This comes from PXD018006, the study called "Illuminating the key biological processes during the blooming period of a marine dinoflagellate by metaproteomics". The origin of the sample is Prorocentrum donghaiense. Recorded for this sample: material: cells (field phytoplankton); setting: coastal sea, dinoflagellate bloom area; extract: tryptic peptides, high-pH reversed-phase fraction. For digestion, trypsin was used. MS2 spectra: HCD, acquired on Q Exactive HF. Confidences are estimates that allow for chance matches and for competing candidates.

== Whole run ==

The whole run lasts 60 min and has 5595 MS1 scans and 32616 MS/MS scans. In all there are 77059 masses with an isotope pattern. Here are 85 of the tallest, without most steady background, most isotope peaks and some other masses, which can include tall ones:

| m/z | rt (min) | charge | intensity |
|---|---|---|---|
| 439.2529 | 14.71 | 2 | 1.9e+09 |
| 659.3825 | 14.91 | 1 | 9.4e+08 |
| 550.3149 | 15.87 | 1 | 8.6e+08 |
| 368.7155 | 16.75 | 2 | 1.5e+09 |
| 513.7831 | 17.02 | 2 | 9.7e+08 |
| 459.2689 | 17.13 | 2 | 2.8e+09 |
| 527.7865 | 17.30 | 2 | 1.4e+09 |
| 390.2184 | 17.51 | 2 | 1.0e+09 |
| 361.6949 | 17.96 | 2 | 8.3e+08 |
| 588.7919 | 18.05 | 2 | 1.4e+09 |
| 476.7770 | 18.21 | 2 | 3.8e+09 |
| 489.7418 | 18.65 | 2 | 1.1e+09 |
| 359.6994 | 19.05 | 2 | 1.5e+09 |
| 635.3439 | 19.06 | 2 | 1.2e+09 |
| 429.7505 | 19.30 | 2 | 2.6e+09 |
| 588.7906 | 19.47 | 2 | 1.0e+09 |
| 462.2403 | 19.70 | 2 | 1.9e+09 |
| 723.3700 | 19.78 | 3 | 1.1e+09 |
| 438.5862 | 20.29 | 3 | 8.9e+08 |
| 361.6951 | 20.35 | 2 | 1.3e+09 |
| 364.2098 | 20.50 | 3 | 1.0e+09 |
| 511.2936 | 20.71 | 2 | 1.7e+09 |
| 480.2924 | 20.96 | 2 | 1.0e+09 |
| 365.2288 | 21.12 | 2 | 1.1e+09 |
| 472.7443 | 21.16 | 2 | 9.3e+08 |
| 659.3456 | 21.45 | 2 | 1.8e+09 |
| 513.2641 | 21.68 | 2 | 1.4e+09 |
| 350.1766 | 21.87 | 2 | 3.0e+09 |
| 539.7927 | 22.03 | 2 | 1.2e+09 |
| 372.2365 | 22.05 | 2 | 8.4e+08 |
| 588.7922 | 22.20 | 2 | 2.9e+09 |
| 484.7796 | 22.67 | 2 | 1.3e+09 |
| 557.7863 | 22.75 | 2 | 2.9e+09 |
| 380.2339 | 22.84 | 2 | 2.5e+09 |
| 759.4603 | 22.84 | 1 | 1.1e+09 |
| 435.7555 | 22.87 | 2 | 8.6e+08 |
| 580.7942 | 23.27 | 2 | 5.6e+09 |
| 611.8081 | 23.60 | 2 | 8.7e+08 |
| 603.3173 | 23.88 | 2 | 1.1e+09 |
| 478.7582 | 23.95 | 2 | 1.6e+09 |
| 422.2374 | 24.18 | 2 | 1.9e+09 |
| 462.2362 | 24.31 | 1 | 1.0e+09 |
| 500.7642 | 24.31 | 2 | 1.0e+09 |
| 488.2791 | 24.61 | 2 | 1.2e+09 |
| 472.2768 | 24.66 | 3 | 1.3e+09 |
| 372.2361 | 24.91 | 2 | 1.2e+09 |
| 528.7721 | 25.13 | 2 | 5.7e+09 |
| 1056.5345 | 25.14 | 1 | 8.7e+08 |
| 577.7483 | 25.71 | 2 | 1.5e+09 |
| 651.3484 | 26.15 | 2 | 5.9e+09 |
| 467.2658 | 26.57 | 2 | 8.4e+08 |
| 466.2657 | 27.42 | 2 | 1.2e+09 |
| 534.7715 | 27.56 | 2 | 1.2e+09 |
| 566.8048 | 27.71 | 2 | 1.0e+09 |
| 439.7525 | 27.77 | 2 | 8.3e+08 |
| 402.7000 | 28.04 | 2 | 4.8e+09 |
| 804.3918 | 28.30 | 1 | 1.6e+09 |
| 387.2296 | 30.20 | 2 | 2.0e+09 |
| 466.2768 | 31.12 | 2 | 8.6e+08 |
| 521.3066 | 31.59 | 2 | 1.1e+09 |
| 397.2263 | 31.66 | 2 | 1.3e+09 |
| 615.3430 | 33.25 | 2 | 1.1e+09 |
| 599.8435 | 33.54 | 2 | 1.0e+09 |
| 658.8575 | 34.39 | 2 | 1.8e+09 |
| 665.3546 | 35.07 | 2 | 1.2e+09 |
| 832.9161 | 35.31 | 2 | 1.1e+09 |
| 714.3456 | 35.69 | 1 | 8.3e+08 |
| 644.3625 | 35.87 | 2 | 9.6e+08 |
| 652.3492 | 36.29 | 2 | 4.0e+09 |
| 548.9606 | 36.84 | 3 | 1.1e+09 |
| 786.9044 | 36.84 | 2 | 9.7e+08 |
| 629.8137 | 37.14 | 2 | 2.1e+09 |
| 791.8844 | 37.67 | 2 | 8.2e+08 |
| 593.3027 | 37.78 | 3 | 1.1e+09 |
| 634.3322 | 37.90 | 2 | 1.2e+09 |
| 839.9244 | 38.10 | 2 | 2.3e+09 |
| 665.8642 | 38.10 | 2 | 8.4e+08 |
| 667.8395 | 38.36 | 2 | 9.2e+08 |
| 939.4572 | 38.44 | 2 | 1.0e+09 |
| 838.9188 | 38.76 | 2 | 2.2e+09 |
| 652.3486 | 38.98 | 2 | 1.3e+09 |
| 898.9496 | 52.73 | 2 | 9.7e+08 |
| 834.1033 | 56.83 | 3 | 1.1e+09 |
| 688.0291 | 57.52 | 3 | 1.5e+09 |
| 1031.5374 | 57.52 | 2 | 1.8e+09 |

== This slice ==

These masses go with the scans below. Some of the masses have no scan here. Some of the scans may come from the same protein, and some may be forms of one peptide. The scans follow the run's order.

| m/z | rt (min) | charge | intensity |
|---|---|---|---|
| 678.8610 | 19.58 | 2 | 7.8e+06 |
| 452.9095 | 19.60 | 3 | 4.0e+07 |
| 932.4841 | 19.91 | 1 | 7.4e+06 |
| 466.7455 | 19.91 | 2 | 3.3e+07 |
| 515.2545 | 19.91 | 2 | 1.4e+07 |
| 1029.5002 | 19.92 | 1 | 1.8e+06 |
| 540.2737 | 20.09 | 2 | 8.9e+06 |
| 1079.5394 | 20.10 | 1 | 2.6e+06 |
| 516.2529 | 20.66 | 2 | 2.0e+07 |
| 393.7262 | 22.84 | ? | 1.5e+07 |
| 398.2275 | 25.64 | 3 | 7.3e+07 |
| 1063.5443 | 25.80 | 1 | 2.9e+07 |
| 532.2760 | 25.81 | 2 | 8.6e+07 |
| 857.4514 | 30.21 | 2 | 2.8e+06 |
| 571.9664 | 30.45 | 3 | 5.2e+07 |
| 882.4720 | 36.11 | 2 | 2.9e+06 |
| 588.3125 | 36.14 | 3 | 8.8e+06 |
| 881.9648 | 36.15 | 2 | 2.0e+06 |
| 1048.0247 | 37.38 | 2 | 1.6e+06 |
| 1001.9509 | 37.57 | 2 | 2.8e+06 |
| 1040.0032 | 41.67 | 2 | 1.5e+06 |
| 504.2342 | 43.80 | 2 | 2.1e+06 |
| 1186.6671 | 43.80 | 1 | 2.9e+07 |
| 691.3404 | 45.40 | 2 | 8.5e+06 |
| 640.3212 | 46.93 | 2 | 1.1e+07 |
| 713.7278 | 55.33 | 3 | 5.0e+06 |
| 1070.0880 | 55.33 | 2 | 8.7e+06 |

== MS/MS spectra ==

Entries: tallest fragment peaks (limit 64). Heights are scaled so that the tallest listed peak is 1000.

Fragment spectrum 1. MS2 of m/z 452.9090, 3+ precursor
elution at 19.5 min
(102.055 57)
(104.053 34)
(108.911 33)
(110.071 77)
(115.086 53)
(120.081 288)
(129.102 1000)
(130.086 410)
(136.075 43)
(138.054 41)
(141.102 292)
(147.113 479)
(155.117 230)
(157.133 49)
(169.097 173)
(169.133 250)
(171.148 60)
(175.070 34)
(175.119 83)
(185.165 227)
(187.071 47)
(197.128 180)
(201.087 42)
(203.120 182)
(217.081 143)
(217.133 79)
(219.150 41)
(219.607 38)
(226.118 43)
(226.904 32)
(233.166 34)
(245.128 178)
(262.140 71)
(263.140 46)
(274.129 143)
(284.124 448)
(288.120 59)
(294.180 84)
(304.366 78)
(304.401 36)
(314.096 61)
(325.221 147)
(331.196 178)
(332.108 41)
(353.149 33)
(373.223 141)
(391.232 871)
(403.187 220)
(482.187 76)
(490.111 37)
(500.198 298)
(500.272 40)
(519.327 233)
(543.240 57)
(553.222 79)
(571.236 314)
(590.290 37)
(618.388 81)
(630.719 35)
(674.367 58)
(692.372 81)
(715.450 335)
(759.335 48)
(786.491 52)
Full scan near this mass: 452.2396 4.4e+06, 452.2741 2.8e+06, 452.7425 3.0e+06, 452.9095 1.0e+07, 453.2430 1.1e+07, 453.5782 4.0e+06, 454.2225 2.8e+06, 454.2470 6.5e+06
Candidate sequences:
* PADSEAAPVKPFK [confident]
Source protein: Uncharacterized protein (PCOR1329_LOCUS31371, A0ABN9SPJ8, Prorocentrum cordatum)
Fragment ions: 129.102 [y(1)-H2O], 391.232 [y(3)], 147.113 [y(1)], 284.124 [b(3)], 130.086 [y(1)-NH3], 715.450 [y(6)], 571.236 [b(6)], 500.198 [b(5)], 141.102 [a(2)], 120.081 [imm F], 169.133 [int(PV-CO)], 519.327 [y(4)], 197.128 [int(PV)], 245.128 [int(PF)], 169.097 [b(2)], 325.221 [int(PVK)], 217.081 [int(SE)], 373.223 [y(3)-H2O], 294.180 [y(2)], 553.222 [b(6)-H2O], 217.133 [int(PF-CO)], 482.187 [b(5)-H2O], 314.096 [int(DSE-H2O)], 288.120 [int(SEA)], 543.240 [a(6)], 102.055 [imm E], 786.491 [y(7)], 187.071 [int(AD)], 201.087 [int(EA)], 332.108 [int(DSE)], 353.149 [b(4)-H2O]

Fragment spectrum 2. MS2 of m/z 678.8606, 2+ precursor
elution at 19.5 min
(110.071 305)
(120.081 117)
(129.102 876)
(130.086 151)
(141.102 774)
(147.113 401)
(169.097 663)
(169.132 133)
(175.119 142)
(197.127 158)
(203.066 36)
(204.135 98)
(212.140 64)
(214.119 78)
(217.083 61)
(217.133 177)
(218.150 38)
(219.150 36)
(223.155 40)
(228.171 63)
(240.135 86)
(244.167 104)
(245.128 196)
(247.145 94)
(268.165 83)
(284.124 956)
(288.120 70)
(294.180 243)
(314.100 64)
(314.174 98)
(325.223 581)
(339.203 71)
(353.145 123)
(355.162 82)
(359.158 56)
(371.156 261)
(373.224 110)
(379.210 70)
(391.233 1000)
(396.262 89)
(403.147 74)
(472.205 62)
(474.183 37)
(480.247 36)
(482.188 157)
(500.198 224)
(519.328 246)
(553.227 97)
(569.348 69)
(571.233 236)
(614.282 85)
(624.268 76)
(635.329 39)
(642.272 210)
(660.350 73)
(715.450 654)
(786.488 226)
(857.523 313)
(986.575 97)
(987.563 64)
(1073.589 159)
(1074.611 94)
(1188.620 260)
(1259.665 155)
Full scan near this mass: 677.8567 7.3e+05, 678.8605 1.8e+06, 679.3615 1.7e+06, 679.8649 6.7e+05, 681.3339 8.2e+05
Same neutral mass as scan 1, in a different charge state and at about the same time. The peaks in common include scan 1's b(5), b(6), y(1), y(2), y(3), y(4), y(6) and y(7).
Candidate sequences:
* PADSEAAPVKPFK [confident]
Source protein: Uncharacterized protein (PCOR1329_LOCUS31371, A0ABN9SPJ8, Prorocentrum cordatum)
Fragment ions: 391.233 [y(3)], 284.124 [b(3)], 129.102 [y(1)-H2O], 141.102 [a(2)], 169.097 [b(2)], 715.450 [y(6)], 325.223 [int(PVK)], 147.113 [y(1)], 857.523 [y(8)], 371.156 [b(4)], 1188.620 [y(11)], 519.328 [y(4)], 294.180 [y(2)], 571.233 [b(6)], 786.488 [y(7)], 500.198 [b(5)], 642.272 [b(7)], 245.128 [int(PF)], 217.133 [int(PF-CO)], 1073.589 [y(10)], 197.127 [int(PV)], 482.188 [b(5)-H2O], 1259.665 [y(12)], 130.086 [y(1)-NH3], 169.132 [int(PV-CO)], 353.145 [b(4)-H2O], 120.081 [imm F], 373.224 [y(3)-H2O], 553.227 [b(6)-H2O], 396.262 [int(APVK)], 240.135 [int(AAP)], 268.165 [int(APV)], 403.147 [int(ADSE)], 339.203 [int(AAPV)], 288.120 [int(SEA)], 569.348 [int(PVKPF)], 228.171 [int(VK)], 472.205 [a(5)], 217.083 [int(SE)], 359.158 [int(SEAA)], 203.066 [int(DS)]

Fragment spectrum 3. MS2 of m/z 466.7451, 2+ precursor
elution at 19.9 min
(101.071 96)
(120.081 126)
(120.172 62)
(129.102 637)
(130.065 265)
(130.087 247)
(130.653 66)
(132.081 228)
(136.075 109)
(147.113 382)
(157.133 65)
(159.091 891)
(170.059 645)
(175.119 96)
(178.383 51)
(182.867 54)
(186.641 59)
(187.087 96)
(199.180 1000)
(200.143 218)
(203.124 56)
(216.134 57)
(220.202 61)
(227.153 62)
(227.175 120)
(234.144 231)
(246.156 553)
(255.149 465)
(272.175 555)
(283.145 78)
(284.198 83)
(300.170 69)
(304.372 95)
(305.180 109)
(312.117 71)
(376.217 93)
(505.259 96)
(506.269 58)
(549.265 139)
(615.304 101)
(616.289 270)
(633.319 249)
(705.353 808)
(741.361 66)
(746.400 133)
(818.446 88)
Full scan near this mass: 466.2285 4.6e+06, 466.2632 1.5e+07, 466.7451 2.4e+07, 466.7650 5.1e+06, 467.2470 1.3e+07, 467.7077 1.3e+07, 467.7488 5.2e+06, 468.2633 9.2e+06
Candidate sequences:
* WLQEAASK [confident]
Source protein: CID domain-containing protein (PCOR1329_LOCUS5401, A0ABN9PRU0, Prorocentrum cordatum)
Fragment ions: 159.091 [imm W], 129.102 [y(1)-H2O], 272.175 [a(2)], 147.113 [y(1)], 616.289 [y(6)-NH3], 633.319 [y(6)], 130.087 [y(1)-NH3], 234.144 [y(2)], 746.400 [y(7)], 305.180 [y(3)], 615.304 [y(6)-H2O], 505.259 [y(5)], 101.071 [imm Q], 376.217 [y(4)], 300.170 [b(2)], 216.134 [y(2)-H2O]

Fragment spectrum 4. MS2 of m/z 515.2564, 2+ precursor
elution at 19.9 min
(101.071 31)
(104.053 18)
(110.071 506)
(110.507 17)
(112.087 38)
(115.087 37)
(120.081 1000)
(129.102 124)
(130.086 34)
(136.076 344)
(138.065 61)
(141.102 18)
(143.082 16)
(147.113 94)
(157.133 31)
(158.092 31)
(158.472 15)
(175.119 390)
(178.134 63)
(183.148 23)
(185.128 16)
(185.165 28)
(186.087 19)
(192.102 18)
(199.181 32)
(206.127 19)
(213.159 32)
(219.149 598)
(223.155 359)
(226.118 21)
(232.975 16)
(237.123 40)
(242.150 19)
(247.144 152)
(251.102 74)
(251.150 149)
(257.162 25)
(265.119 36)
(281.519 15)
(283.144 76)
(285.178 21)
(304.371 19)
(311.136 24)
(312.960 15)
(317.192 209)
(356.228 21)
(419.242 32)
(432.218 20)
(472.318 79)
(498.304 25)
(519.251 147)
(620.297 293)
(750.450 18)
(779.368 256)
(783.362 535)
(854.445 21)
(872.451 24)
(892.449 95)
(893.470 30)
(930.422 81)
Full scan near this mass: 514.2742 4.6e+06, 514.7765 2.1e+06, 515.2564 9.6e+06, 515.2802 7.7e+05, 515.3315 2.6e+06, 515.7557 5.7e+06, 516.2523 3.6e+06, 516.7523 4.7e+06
Candidate sequences:
* VFYTSDAAR [probable]
Source protein: geranylgeranyl diphosphate reductase (PCOR1329_LOCUS83360, A0ABN9Y814, Prorocentrum cordatum)
Fragment ions: 120.081 [imm F], 219.149 [a(2)], 783.362 [y(7)], 175.119 [y(1)], 136.076 [imm Y], 620.297 [y(6)], 317.192 [y(3)], 247.144 [b(2)], 519.251 [y(5)], 930.422 [y(8)], 283.144 [int(FY-CO)], 237.123 [int(YT-CO)], 112.087 [imm R-NH3], 115.087 [int(AA-CO)], 265.119 [int(YT)], 158.092 [y(1)-NH3], 311.136 [int(FY)], 432.218 [y(4)], 143.082 [int(AA)]

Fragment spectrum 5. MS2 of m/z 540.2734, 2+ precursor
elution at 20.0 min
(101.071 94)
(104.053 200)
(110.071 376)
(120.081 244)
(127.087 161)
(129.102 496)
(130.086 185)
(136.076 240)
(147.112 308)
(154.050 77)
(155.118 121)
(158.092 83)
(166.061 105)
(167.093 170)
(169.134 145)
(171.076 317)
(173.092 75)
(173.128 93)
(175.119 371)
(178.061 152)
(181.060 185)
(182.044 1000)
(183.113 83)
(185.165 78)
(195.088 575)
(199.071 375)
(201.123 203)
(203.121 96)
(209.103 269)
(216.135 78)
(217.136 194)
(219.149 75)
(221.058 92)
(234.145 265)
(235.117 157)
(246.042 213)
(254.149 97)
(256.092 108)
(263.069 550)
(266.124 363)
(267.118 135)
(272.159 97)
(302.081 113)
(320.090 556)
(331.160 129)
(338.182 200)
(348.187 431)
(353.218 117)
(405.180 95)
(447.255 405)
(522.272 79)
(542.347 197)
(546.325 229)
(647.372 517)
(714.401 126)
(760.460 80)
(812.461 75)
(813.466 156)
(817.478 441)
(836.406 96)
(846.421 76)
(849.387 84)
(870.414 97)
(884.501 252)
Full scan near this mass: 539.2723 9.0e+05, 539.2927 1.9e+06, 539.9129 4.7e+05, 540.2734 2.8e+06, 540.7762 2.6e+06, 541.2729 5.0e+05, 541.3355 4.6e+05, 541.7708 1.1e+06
Candidate sequences:
* DM(+15.99)GLTVVNSK [confident]
Source protein: Cytochrome c oxidase subunit 5B, mitochondrial (PCOR1329_LOCUS35788, A0ABN9T5J3, Prorocentrum cordatum)
Fragment ions: 320.090 [b(3)], 263.069 [b(2)], 647.372 [y(6)], 129.102 [y(1)-H2O], 817.478 [y(8)], 348.187 [y(3)], 447.255 [y(4)], 199.071 [b(2)-CH4SO], 147.112 [y(1)], 234.145 [y(2)], 546.325 [y(5)], 104.053 [imm M], 130.086 [y(1)-NH3], 331.160 [y(3)-NH3], 302.081 [b(3)-H2O], 256.092 [b(3)-CH4SO], 272.159 [int(GLT)], 254.149 [int(GLT-H2O)], 760.460 [y(7)], 216.135 [y(2)-H2O]

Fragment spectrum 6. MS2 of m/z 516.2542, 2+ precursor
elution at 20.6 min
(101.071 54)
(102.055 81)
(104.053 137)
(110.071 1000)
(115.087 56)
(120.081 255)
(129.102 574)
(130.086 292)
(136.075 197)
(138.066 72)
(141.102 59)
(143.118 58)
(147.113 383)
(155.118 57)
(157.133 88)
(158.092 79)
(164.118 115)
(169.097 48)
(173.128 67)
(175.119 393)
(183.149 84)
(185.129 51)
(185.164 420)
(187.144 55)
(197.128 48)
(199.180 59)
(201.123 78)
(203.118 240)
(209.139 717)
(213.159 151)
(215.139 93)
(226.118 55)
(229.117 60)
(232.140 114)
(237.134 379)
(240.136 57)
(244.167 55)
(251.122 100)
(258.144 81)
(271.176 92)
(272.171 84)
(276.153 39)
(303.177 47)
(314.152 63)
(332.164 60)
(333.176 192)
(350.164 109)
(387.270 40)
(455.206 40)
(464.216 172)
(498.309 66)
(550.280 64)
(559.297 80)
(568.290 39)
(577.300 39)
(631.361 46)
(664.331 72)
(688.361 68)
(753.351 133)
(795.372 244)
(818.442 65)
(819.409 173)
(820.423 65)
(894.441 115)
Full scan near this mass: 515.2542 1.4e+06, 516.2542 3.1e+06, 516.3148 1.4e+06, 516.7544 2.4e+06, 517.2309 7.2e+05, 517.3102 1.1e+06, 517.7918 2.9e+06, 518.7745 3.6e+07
Candidate sequences:
* HVMSIMGEK [confident]
Source protein: Calmodulin (PCOR1329_LOCUS66625, A0ABN9WHD7, Prorocentrum cordatum)
Fragment ions: 110.071 [imm H], 209.139 [a(2)], 129.102 [y(1)-H2O], 147.113 [y(1)], 237.134 [b(2)], 130.086 [y(1)-NH3], 795.372 [y(7)], 333.176 [y(3)], 464.216 [y(4)], 104.053 [imm M], 894.441 [y(8)], 258.144 [y(2)-H2O], 102.055 [imm E], 201.123 [int(SI)], 664.331 [y(6)], 173.128 [int(SI-CO)], 550.280 [b(5)-H2O], 314.152 [int(MSI-H2O)], 332.164 [int(MSI)], 455.206 [b(4)], 276.153 [y(2)], 568.290 [b(5)], 577.300 [y(5)]

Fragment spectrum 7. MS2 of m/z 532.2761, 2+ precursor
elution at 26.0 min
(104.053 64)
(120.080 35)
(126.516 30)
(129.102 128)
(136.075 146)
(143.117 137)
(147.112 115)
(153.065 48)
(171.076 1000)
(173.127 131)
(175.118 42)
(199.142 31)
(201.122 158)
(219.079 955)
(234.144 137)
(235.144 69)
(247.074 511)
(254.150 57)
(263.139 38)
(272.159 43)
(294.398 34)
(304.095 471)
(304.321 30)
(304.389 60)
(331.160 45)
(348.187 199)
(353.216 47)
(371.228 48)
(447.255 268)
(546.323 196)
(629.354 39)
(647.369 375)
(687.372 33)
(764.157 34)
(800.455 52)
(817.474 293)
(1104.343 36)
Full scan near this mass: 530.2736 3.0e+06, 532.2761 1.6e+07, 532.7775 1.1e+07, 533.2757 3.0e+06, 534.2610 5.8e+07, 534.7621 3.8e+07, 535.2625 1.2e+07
Relative to scan 5, the neutral mass is about 15.99 Da lighter. Recurring here: that scan's y(1), y(2), y(3), y(4), y(5), y(6) and y(8). Shifted by that mass: scan 5's b(2) to 247.074, b(3) to 304.095.
Candidate sequences:
* DMGLTVVNSK [confident]
Source protein: Cytochrome c oxidase subunit 5B, mitochondrial (PCOR1329_LOCUS35788, A0ABN9T5J3, Prorocentrum cordatum)
Fragment ions: 219.079 [a(2)], 247.074 [b(2)], 304.095 [b(3)], 647.369 [y(6)], 817.474 [y(8)], 447.255 [y(4)], 348.187 [y(3)], 546.323 [y(5)], 201.122 [int(TV)], 234.144 [y(2)], 173.127 [int(TV-CO)], 129.102 [y(1)-H2O], 147.112 [y(1)], 104.053 [imm M], 254.150 [int(GLT-H2O)], 800.455 [y(8)-NH3], 371.228 [int(GLTV)], 331.160 [y(3)-NH3], 272.159 [int(GLT)], 629.354 [y(6)-H2O], 199.142 [int(VV)]

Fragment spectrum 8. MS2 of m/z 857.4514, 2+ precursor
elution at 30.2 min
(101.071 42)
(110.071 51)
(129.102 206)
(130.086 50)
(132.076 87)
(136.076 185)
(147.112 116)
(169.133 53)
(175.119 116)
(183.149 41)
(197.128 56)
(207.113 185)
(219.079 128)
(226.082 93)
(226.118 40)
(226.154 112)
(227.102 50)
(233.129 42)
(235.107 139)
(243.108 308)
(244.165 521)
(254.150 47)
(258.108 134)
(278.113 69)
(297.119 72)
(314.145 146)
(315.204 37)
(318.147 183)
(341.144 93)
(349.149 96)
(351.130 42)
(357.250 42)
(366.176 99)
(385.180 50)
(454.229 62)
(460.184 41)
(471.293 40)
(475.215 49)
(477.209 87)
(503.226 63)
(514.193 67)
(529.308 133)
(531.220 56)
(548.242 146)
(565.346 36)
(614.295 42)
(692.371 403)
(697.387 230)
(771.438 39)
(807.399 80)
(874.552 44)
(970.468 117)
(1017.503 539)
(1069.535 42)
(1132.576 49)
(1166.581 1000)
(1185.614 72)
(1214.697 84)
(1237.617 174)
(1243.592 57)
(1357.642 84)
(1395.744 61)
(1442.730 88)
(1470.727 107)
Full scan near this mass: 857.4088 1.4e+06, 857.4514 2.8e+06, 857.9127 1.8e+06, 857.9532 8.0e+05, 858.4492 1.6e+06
Candidate sequences:
* IRAESTIMDPENLPK [probable]
Source protein: Cytochrome c oxidase subunit 5B, mitochondrial (PCOR1329_LOCUS35788, A0ABN9T5J3, Prorocentrum cordatum)
Fragment ions: 1017.503 [b(9)], 244.165 [y(2)], 697.387 [y(6)], 129.102 [y(1)-H2O], 147.112 [y(1)], 226.154 [y(2)-H2O], 1470.727 [b(13)], 341.144 [int(PEN)], 1442.730 [a(13)], 1357.642 [b(12)], 454.229 [int(PENL)], 1243.592 [b(11)], 130.086 [y(1)-NH3], 357.250 [y(3)], 614.295 [y(11)-NH3^2], 471.293 [y(4)], 771.438 [b(7)]

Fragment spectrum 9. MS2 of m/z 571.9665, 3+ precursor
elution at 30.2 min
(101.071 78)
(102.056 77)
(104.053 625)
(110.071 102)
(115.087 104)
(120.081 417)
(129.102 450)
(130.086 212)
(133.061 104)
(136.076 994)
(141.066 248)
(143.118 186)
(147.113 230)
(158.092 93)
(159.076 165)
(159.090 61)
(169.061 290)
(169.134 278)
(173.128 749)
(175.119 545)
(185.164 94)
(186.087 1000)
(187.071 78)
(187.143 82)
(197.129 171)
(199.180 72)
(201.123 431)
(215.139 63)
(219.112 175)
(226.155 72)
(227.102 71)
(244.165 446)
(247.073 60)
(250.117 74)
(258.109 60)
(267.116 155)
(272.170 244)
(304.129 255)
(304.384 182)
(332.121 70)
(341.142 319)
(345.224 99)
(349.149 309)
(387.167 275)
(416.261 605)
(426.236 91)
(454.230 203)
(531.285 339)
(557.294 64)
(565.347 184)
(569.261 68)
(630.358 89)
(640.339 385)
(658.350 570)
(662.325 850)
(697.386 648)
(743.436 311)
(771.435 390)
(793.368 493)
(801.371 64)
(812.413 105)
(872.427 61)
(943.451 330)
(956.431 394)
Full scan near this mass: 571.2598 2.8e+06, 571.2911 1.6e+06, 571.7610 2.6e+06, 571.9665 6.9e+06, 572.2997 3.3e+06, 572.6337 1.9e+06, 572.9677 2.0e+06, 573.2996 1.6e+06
The same neutral mass as scan 8, in a different charge state and at about the same time. The peaks in common include scan 8's b(7), y(1), y(2) and y(6).
Candidate sequences:
* IRAESTIMDPENLPK [confident]
Source protein: Cytochrome c oxidase subunit 5B, mitochondrial (PCOR1329_LOCUS35788, A0ABN9T5J3, Prorocentrum cordatum)
Fragment ions: 697.386 [y(6)], 104.053 [imm M], 658.350 [b(6)], 129.102 [y(1)-H2O], 244.165 [y(2)], 771.435 [b(7)], 640.339 [b(6)-H2O], 943.451 [y(8)], 341.142 [int(PEN)], 743.436 [a(7)], 147.113 [y(1)], 130.086 [y(1)-NH3], 454.230 [int(PENL)], 812.413 [y(7)], 630.358 [a(6)], 102.056 [imm E], 226.155 [y(2)-H2O]
Probably mixed in: ANYMMDAGLR/2 at m/z 571.26, with 175.119 [y(1)], 186.087 [b(2)], 345.224 [y(3)], 349.149 [b(3)], 416.261 [y(4)], 531.285 [y(5)], 662.325 [y(6)], 793.368 [y(7)], 956.431 [y(8)]

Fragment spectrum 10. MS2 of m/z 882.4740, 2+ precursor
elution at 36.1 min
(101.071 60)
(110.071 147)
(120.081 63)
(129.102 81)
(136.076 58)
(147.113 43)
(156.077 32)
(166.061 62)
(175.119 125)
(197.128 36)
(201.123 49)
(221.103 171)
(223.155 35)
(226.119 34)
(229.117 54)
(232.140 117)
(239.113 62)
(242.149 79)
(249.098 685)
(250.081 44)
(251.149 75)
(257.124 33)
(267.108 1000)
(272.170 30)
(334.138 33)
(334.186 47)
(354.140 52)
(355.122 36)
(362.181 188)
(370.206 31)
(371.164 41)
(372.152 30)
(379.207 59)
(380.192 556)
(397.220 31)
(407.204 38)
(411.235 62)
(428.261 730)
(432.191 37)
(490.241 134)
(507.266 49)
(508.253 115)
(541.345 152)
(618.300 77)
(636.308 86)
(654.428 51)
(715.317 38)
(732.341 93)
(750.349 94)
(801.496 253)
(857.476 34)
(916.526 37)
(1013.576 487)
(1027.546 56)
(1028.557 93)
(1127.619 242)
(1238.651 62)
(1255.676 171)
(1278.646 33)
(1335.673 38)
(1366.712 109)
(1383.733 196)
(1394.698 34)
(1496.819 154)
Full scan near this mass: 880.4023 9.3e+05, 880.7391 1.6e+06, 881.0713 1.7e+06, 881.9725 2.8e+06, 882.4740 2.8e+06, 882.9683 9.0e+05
Candidate sequences:
* EHIQQNPDFLLPVGR isolated at M+1 [probable]
Source protein: methionine--tRNA ligase (PCOR1329_LOCUS74098, A0ABN9XBW4, Prorocentrum cordatum)
Fragment ions: 267.108 [b(2)], 428.261 [y(4)], 249.098 [b(2)-H2O], 380.192 [b(3)], 1013.576 [y(9)], 801.496 [y(7)], 1127.619 [y(10)], 1383.733 [y(12)], 362.181 [b(3)-H2O], 1255.676 [y(11)], 1496.819 [y(13)], 541.345 [y(5)], 110.071 [imm H], 490.241 [b(4)-H2O], 175.119 [y(1)], 232.140 [y(2)], 508.253 [b(4)], 1366.712 [y(12)-NH3], 750.349 [b(6)], 732.341 [b(6)-H2O], 636.308 [b(5)], 242.149 [int(IQ)], 618.300 [b(5)-H2O], 251.149 [int(HI)], 120.081 [imm F], 1238.651 [y(11)-NH3], 239.113 [a(2)], 411.235 [y(4)-NH3], 101.071 [imm Q], 379.207 [int(HIQ)], 654.428 [y(6)], 507.266 [int(HIQQ)], 371.164 [int(QQN)], 1335.673 [b(11)], 916.526 [y(8)], 197.128 [int(PV)], 223.155 [int(HI-CO)], 257.124 [int(QQ)], 370.206 [int(IQQ)]

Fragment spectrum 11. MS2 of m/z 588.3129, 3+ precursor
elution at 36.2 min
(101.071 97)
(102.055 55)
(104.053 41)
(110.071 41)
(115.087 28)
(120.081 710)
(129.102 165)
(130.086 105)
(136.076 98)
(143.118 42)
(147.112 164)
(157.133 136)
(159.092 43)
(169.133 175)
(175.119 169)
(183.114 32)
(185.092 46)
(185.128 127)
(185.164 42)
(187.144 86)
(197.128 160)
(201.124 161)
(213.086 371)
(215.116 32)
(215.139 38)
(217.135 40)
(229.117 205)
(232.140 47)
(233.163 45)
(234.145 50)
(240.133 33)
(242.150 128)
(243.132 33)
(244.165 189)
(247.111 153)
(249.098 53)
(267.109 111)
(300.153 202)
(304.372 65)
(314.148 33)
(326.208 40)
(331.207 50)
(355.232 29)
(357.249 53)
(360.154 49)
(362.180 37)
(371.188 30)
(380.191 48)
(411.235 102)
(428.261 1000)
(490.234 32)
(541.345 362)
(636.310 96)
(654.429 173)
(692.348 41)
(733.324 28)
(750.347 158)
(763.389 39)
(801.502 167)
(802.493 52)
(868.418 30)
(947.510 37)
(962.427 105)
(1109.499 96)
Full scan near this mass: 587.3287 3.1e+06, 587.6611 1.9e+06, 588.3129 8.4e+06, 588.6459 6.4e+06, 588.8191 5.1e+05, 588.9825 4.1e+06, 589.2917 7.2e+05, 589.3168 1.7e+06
Candidate sequences:
* EHIQQNPDFLLPVGR [confident]
Source protein: methionine--tRNA ligase (PCOR1329_LOCUS74098, A0ABN9XBW4, Prorocentrum cordatum)
Fragment ions: 428.261 [y(4)], 120.081 [imm F], 213.086 [int(PD)], 541.345 [y(5)], 169.133 [int(PV-CO)], 654.429 [y(6)], 175.119 [y(1)], 801.502 [y(7)], 197.128 [int(PV)], 750.347 [b(6)], 242.150 [int(IQ)], 267.109 [b(2)], 962.427 [b(8)], 411.235 [y(4)-NH3], 101.071 [imm Q], 636.310 [b(5)], 1109.499 [b(9)], 102.055 [a(1)], 249.098 [b(2)-H2O], 331.207 [y(3)], 360.154 [int(PDF)], 380.191 [b(3)], 232.140 [y(2)], 185.092 [int(PD-CO)], 110.071 [imm H], 362.180 [b(3)-H2O], 215.116 [y(2)-NH3], 490.234 [b(4)-H2O], 733.324 [b(6)-NH3]

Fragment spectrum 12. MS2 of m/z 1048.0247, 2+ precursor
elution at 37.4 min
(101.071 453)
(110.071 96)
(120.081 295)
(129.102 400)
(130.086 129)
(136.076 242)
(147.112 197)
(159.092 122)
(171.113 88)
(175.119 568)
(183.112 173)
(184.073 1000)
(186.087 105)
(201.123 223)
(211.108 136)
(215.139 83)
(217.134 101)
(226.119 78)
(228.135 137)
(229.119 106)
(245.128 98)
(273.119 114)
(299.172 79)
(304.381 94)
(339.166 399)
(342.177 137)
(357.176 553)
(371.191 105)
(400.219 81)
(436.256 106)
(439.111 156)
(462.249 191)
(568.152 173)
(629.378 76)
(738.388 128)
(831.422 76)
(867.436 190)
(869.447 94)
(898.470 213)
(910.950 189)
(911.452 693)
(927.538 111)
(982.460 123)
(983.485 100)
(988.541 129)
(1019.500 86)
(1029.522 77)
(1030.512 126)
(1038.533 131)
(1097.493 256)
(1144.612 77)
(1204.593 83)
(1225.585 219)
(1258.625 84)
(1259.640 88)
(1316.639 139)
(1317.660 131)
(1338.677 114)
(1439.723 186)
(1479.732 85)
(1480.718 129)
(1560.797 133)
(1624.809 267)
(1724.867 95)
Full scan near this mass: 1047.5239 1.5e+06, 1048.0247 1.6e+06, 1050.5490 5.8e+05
Candidate sequences:
* EVQIGQTLKDDEYIGMVR isolated at M+1 [probable]
Source protein: geranylgeranyl diphosphate reductase (PCOR1329_LOCUS83360, A0ABN9Y814, Prorocentrum cordatum)
Fragment ions: 911.452 [b(16)^2 M+1], 175.119 [y(1)], 357.176 [b(3)], 101.071 [imm Q], 339.166 [b(3)-H2O], 1624.809 [y(14)], 1097.493 [y(9)], 136.076 [imm Y], 201.123 [a(2)], 1225.585 [y(10)], 462.249 [y(4)], 867.436 [y(7)], 910.950 [b(16)^2], 1439.723 [y(12)], 211.108 [b(2)-H2O], 1038.533 [precursor-H2O^2], 738.388 [y(6)], 982.460 [y(8)], 1338.677 [y(11)], 229.119 [b(2)], 869.447 [y(15)^2], 400.219 [int(IGQT)], 299.172 [int(QIG)]

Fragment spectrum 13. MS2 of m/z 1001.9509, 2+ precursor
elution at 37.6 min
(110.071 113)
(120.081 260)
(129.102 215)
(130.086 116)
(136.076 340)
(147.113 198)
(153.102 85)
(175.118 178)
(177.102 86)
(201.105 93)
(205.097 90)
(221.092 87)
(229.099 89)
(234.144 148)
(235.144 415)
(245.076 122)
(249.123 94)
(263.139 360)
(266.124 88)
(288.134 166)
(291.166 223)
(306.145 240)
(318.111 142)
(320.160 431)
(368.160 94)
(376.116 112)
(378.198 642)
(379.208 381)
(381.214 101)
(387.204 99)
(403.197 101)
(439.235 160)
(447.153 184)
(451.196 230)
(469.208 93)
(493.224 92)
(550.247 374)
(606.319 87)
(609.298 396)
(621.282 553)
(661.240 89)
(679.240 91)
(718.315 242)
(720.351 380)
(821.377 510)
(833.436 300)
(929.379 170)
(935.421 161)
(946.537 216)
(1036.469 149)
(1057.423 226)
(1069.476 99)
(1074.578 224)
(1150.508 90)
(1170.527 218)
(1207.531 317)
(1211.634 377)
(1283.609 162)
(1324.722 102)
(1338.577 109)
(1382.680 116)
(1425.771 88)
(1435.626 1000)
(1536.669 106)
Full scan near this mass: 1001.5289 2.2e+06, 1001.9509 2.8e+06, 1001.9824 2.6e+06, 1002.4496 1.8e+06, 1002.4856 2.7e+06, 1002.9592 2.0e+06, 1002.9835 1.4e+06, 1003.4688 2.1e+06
Candidate sequences:
* VYGFTPMGNTNPDTEGFR [confident]
Source protein: UDP-glucose:glycoprotein glucosyltransferase (PCOR1329_LOCUS4790, A0ABN9PT28, Prorocentrum cordatum)
Fragment ions: 1435.626 [y(13)], 821.377 [y(7)], 320.160 [b(3)], 235.144 [a(2)], 609.298 [y(5)], 379.208 [y(3)], 263.139 [b(2)], 136.076 [imm Y], 1207.531 [y(11)], 120.081 [imm F], 718.315 [y(13)^2], 306.145 [int(GFT)], 175.118 [y(1)], 288.134 [int(GFT-H2O)], 935.421 [y(8)], 1036.469 [y(9)], 1338.577 [y(12)], 1536.669 [y(14)], 403.197 [int(GFTP)], 368.160 [int(YGF)], 469.208 [int(YGFT)], 1150.508 [y(10)]

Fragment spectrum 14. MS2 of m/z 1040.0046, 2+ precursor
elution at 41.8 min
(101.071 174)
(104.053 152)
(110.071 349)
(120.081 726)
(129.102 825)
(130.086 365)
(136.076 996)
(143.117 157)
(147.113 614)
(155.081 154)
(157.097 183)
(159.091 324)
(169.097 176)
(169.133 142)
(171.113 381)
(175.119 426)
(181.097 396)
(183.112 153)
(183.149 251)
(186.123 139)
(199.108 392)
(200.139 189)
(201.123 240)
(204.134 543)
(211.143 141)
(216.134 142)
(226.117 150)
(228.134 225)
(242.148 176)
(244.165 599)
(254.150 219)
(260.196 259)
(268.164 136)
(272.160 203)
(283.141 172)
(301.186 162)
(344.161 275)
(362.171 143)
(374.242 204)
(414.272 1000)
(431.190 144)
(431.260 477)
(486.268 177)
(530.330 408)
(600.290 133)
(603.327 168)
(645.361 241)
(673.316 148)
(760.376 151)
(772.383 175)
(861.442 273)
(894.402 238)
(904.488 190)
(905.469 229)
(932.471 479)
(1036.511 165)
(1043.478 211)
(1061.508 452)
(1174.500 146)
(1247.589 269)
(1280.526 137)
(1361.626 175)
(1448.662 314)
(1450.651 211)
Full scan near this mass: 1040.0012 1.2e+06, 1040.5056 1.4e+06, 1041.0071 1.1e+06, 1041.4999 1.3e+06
Candidate sequences:
* VGLPTYSNWEATDDVGNLK [confident]
Source protein: Uncharacterized protein (PCOR1329_LOCUS44869, A0ABN9U3G2, Prorocentrum cordatum)
Fragment ions: 136.076 [imm Y], 129.102 [a(2)], 147.113 [y(1)], 932.471 [y(9)], 431.260 [y(4)], 1061.508 [y(10)], 530.330 [y(5)], 130.086 [y(1)-NH3], 159.091 [imm W], 1448.662 [y(13)], 344.161 [int(PTY-H2O)], 1247.589 [y(11)], 260.196 [y(2)], 645.361 [y(6)], 374.242 [y(3)], 157.097 [b(2)], 1361.626 [y(12)], 760.376 [y(7)], 362.171 [int(PTY)], 268.164 [int(GLP)]

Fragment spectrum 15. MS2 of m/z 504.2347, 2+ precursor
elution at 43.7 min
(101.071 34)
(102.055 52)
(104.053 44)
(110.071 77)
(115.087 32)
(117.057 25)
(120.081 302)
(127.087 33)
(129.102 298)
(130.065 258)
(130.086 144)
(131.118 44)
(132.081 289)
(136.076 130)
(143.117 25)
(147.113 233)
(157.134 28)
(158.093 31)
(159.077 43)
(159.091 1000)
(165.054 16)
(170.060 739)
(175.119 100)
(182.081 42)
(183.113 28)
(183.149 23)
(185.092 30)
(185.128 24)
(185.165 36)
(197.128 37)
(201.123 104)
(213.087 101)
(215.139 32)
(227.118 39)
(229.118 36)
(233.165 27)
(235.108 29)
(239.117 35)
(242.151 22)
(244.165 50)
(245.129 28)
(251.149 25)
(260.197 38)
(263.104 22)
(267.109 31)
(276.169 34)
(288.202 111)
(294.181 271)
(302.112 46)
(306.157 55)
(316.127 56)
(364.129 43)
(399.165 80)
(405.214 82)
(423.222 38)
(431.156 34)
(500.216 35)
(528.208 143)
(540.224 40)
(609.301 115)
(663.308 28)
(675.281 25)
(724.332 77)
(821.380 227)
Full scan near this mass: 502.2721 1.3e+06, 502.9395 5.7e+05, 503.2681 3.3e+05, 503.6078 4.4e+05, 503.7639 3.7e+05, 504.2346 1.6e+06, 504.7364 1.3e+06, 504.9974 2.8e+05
Candidate sequences:
* WPDWEFK [confident]
Source protein: C2 domain-containing protein (PCOR1329_LOCUS42509, A0ABN9TUR1, Prorocentrum cordatum)
Fragment ions: 159.091 [imm W], 120.081 [imm F], 129.102 [y(1)-H2O], 294.181 [y(2)], 147.113 [y(1)], 821.380 [y(6)], 130.086 [y(1)-NH3], 528.208 [int(PDWE)], 609.301 [y(4)], 213.087 [int(PD)], 405.214 [y(3)-H2O], 399.165 [b(3)], 724.332 [y(5)], 316.127 [int(WE)], 102.055 [imm E], 302.112 [int(DW)], 423.222 [y(3)], 431.156 [int(DWE)], 276.169 [y(2)-H2O], 185.092 [int(PD-CO)]

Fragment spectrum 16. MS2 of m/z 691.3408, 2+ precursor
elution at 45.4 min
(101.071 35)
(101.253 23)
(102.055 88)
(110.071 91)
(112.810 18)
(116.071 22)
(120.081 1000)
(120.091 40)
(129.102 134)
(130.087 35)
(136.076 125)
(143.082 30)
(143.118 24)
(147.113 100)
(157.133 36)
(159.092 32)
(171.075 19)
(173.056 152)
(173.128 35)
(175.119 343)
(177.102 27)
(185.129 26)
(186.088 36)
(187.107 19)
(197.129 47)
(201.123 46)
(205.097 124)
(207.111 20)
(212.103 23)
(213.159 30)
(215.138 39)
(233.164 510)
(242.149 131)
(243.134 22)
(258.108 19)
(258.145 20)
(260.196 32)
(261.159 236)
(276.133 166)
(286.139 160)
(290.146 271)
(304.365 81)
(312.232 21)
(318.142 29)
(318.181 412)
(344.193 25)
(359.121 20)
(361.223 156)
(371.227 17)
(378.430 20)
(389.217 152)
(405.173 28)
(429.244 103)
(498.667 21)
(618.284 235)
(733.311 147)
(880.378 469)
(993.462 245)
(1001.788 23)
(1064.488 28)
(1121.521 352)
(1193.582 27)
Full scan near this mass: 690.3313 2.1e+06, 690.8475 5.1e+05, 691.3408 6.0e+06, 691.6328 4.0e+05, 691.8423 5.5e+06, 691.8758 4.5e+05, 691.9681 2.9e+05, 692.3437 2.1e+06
Candidate sequences:
* LFGAIFDNVDDR [confident]
Source protein: CID domain-containing protein (PCOR1329_LOCUS5401, A0ABN9PRU0, Prorocentrum cordatum)
Fragment ions: 120.081 [imm F], 233.164 [a(2)], 880.378 [y(7)], 318.181 [b(3)], 1121.521 [y(10)], 175.119 [y(1)], 290.146 [y(2)], 993.462 [y(8)], 261.159 [b(2)], 618.284 [y(5)], 276.133 [int(FGA)], 361.223 [a(4)], 389.217 [b(4)], 733.311 [y(6)], 242.149 [int(GAI)], 205.097 [int(FG)], 157.133 [int(AI-CO)], 405.173 [y(3)], 177.102 [int(FG-CO)], 185.129 [int(AI)]

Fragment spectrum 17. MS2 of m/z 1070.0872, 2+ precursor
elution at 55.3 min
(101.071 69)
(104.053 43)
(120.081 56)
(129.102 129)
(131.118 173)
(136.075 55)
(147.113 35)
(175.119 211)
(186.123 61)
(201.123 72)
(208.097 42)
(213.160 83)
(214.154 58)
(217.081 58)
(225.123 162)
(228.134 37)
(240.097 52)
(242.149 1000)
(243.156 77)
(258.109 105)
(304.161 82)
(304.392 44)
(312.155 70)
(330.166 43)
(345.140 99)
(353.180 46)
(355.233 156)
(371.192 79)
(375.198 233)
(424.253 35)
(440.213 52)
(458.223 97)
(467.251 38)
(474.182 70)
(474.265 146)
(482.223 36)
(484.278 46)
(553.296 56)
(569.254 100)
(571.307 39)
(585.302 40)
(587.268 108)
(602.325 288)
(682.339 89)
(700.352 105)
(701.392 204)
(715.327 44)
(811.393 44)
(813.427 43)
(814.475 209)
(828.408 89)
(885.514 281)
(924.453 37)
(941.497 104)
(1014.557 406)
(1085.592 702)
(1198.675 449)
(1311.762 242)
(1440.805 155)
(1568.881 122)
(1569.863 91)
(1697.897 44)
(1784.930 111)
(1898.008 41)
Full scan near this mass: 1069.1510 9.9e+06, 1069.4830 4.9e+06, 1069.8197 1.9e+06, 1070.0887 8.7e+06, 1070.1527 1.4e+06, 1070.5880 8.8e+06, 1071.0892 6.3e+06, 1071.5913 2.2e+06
Candidate sequences:
* LQISEQELLAEALVQVAER [confident]
Source protein: SET domain-containing protein (PCOR1329_LOCUS36400, A0ABN9T911, Prorocentrum cordatum)
Fragment ions: 242.149 [b(2)], 1085.592 [y(10)], 1198.675 [y(11)], 1014.557 [y(9)], 602.325 [y(5)], 885.514 [y(8)], 1311.762 [y(12)], 375.198 [y(3)], 175.119 [y(1)], 814.475 [y(7)], 701.392 [y(6)], 225.123 [b(2)-NH3], 355.233 [b(3)], 1440.805 [y(13)], 474.265 [y(4)], 1784.930 [y(16)], 258.109 [int(EQ)], 941.497 [b(8)], 345.140 [int(SEQ)], 458.223 [int(QISE)], 682.339 [b(6)-NH3], 828.408 [b(7)], 213.160 [int(LV)], 304.161 [y(2)], 371.192 [int(QEL)], 201.123 [int(IS)], 312.155 [int(ISE-H2O)], 474.182 [int(SEQE)], 101.071 [imm Q], 214.154 [a(2)], 217.081 [int(SE)], 553.296 [b(5)-H2O], 240.097 [int(EQ-H2O)], 353.180 [int(QEL-H2O)], 484.278 [int(QELL)], 1697.897 [y(15)], 330.166 [int(ISE)], 1898.008 [y(17)], 585.302 [y(5)-NH3], 571.307 [b(5)], 228.134 [int(VQ)], 424.253 [b(4)-H2O]

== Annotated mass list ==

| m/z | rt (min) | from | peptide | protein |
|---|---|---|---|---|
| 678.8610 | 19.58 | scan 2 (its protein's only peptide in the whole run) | PADSEAAPVKPFK | Uncharacterized protein (A0ABN9SPJ8) (rests on one peptide) |
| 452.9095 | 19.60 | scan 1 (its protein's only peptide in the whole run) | PADSEAAPVKPFK | Uncharacterized protein (A0ABN9SPJ8) (rests on one peptide) |
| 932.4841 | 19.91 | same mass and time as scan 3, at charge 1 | WLQEAASK | CID domain-containing protein (A0ABN9PRU0) |
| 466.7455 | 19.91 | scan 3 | WLQEAASK | CID domain-containing protein (A0ABN9PRU0) |
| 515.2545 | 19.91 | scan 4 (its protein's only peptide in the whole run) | VFYTSDAAR | geranylgeranyl diphosphate reductase (A0ABN9Y814) (rests on one peptide) |
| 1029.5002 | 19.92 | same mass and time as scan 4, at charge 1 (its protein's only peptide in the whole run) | VFYTSDAAR | geranylgeranyl diphosphate reductase (A0ABN9Y814) (rests on one peptide) |
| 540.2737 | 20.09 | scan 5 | DM(+15.99)GLTVVNSK | Cytochrome c oxidase subunit 5B, mitochondrial (A0ABN9T5J3) |
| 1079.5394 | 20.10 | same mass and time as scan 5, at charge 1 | DM(+15.99)GLTVVNSK | Cytochrome c oxidase subunit 5B, mitochondrial (A0ABN9T5J3) |
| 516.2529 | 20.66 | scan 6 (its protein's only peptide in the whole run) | HVMSIMGEK | Calmodulin (A0ABN9WHD7) (rests on one peptide) |
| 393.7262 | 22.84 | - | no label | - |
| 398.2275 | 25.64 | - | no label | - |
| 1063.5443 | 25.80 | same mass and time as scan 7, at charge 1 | DMGLTVVNSK | Cytochrome c oxidase subunit 5B, mitochondrial (A0ABN9T5J3) |
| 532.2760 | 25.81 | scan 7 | DMGLTVVNSK | Cytochrome c oxidase subunit 5B, mitochondrial (A0ABN9T5J3) |
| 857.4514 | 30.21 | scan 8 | IRAESTIMDPENLPK | Cytochrome c oxidase subunit 5B, mitochondrial (A0ABN9T5J3) |
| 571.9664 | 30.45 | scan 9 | IRAESTIMDPENLPK | Cytochrome c oxidase subunit 5B, mitochondrial (A0ABN9T5J3) |
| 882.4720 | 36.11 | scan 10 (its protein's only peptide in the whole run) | EHIQQNPDFLLPVGR isolated at M+1 | methionine--tRNA ligase (A0ABN9XBW4) (rests on one peptide) |
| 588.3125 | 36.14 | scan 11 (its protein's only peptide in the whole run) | EHIQQNPDFLLPVGR | methionine--tRNA ligase (A0ABN9XBW4) (rests on one peptide) |
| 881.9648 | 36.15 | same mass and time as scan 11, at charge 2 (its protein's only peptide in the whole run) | EHIQQNPDFLLPVGR | methionine--tRNA ligase (A0ABN9XBW4) (rests on one peptide) |
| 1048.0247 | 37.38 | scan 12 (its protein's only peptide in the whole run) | EVQIGQTLKDDEYIGMVR isolated at M+1 | geranylgeranyl diphosphate reductase (A0ABN9Y814) (rests on one peptide) |
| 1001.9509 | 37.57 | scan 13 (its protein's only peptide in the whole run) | VYGFTPMGNTNPDTEGFR | UDP-glucose:glycoprotein glucosyltransferase (A0ABN9PT28) (rests on one peptide) |
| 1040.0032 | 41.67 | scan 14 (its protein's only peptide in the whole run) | VGLPTYSNWEATDDVGNLK | Uncharacterized protein (A0ABN9U3G2) (rests on one peptide) |
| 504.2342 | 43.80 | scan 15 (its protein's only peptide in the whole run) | WPDWEFK | C2 domain-containing protein (A0ABN9TUR1) (rests on one peptide) |
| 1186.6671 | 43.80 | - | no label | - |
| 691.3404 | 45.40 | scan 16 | LFGAIFDNVDDR | CID domain-containing protein (A0ABN9PRU0) |
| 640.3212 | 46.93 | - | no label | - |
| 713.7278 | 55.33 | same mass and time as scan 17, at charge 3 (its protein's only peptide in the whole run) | LQISEQELLAEALVQVAER | SET domain-containing protein (A0ABN9T911) (rests on one peptide) |
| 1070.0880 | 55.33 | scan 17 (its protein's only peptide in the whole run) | LQISEQELLAEALVQVAER | SET domain-containing protein (A0ABN9T911) (rests on one peptide) |

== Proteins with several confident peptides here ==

- Scans 3 and 16: 2 peptides of CID domain-containing protein (PCOR1329_LOCUS5401, A0ABN9PRU0, Prorocentrum cordatum). These scans cover residues 290-301 and 326-333 of its 471 residues.
- Scans 4 and 12: 2 peptides of geranylgeranyl diphosphate reductase (PCOR1329_LOCUS83360, A0ABN9Y814, Prorocentrum cordatum). These scans cover residues 186-203 and 446-454 of its 1016 residues.
- Scans 5, 7, 8 and 9: 2 peptides of Cytochrome c oxidase subunit 5B, mitochondrial (PCOR1329_LOCUS35788, A0ABN9T5J3, Prorocentrum cordatum). These scans cover residues 85-99 and 108-117 of its 720 residues.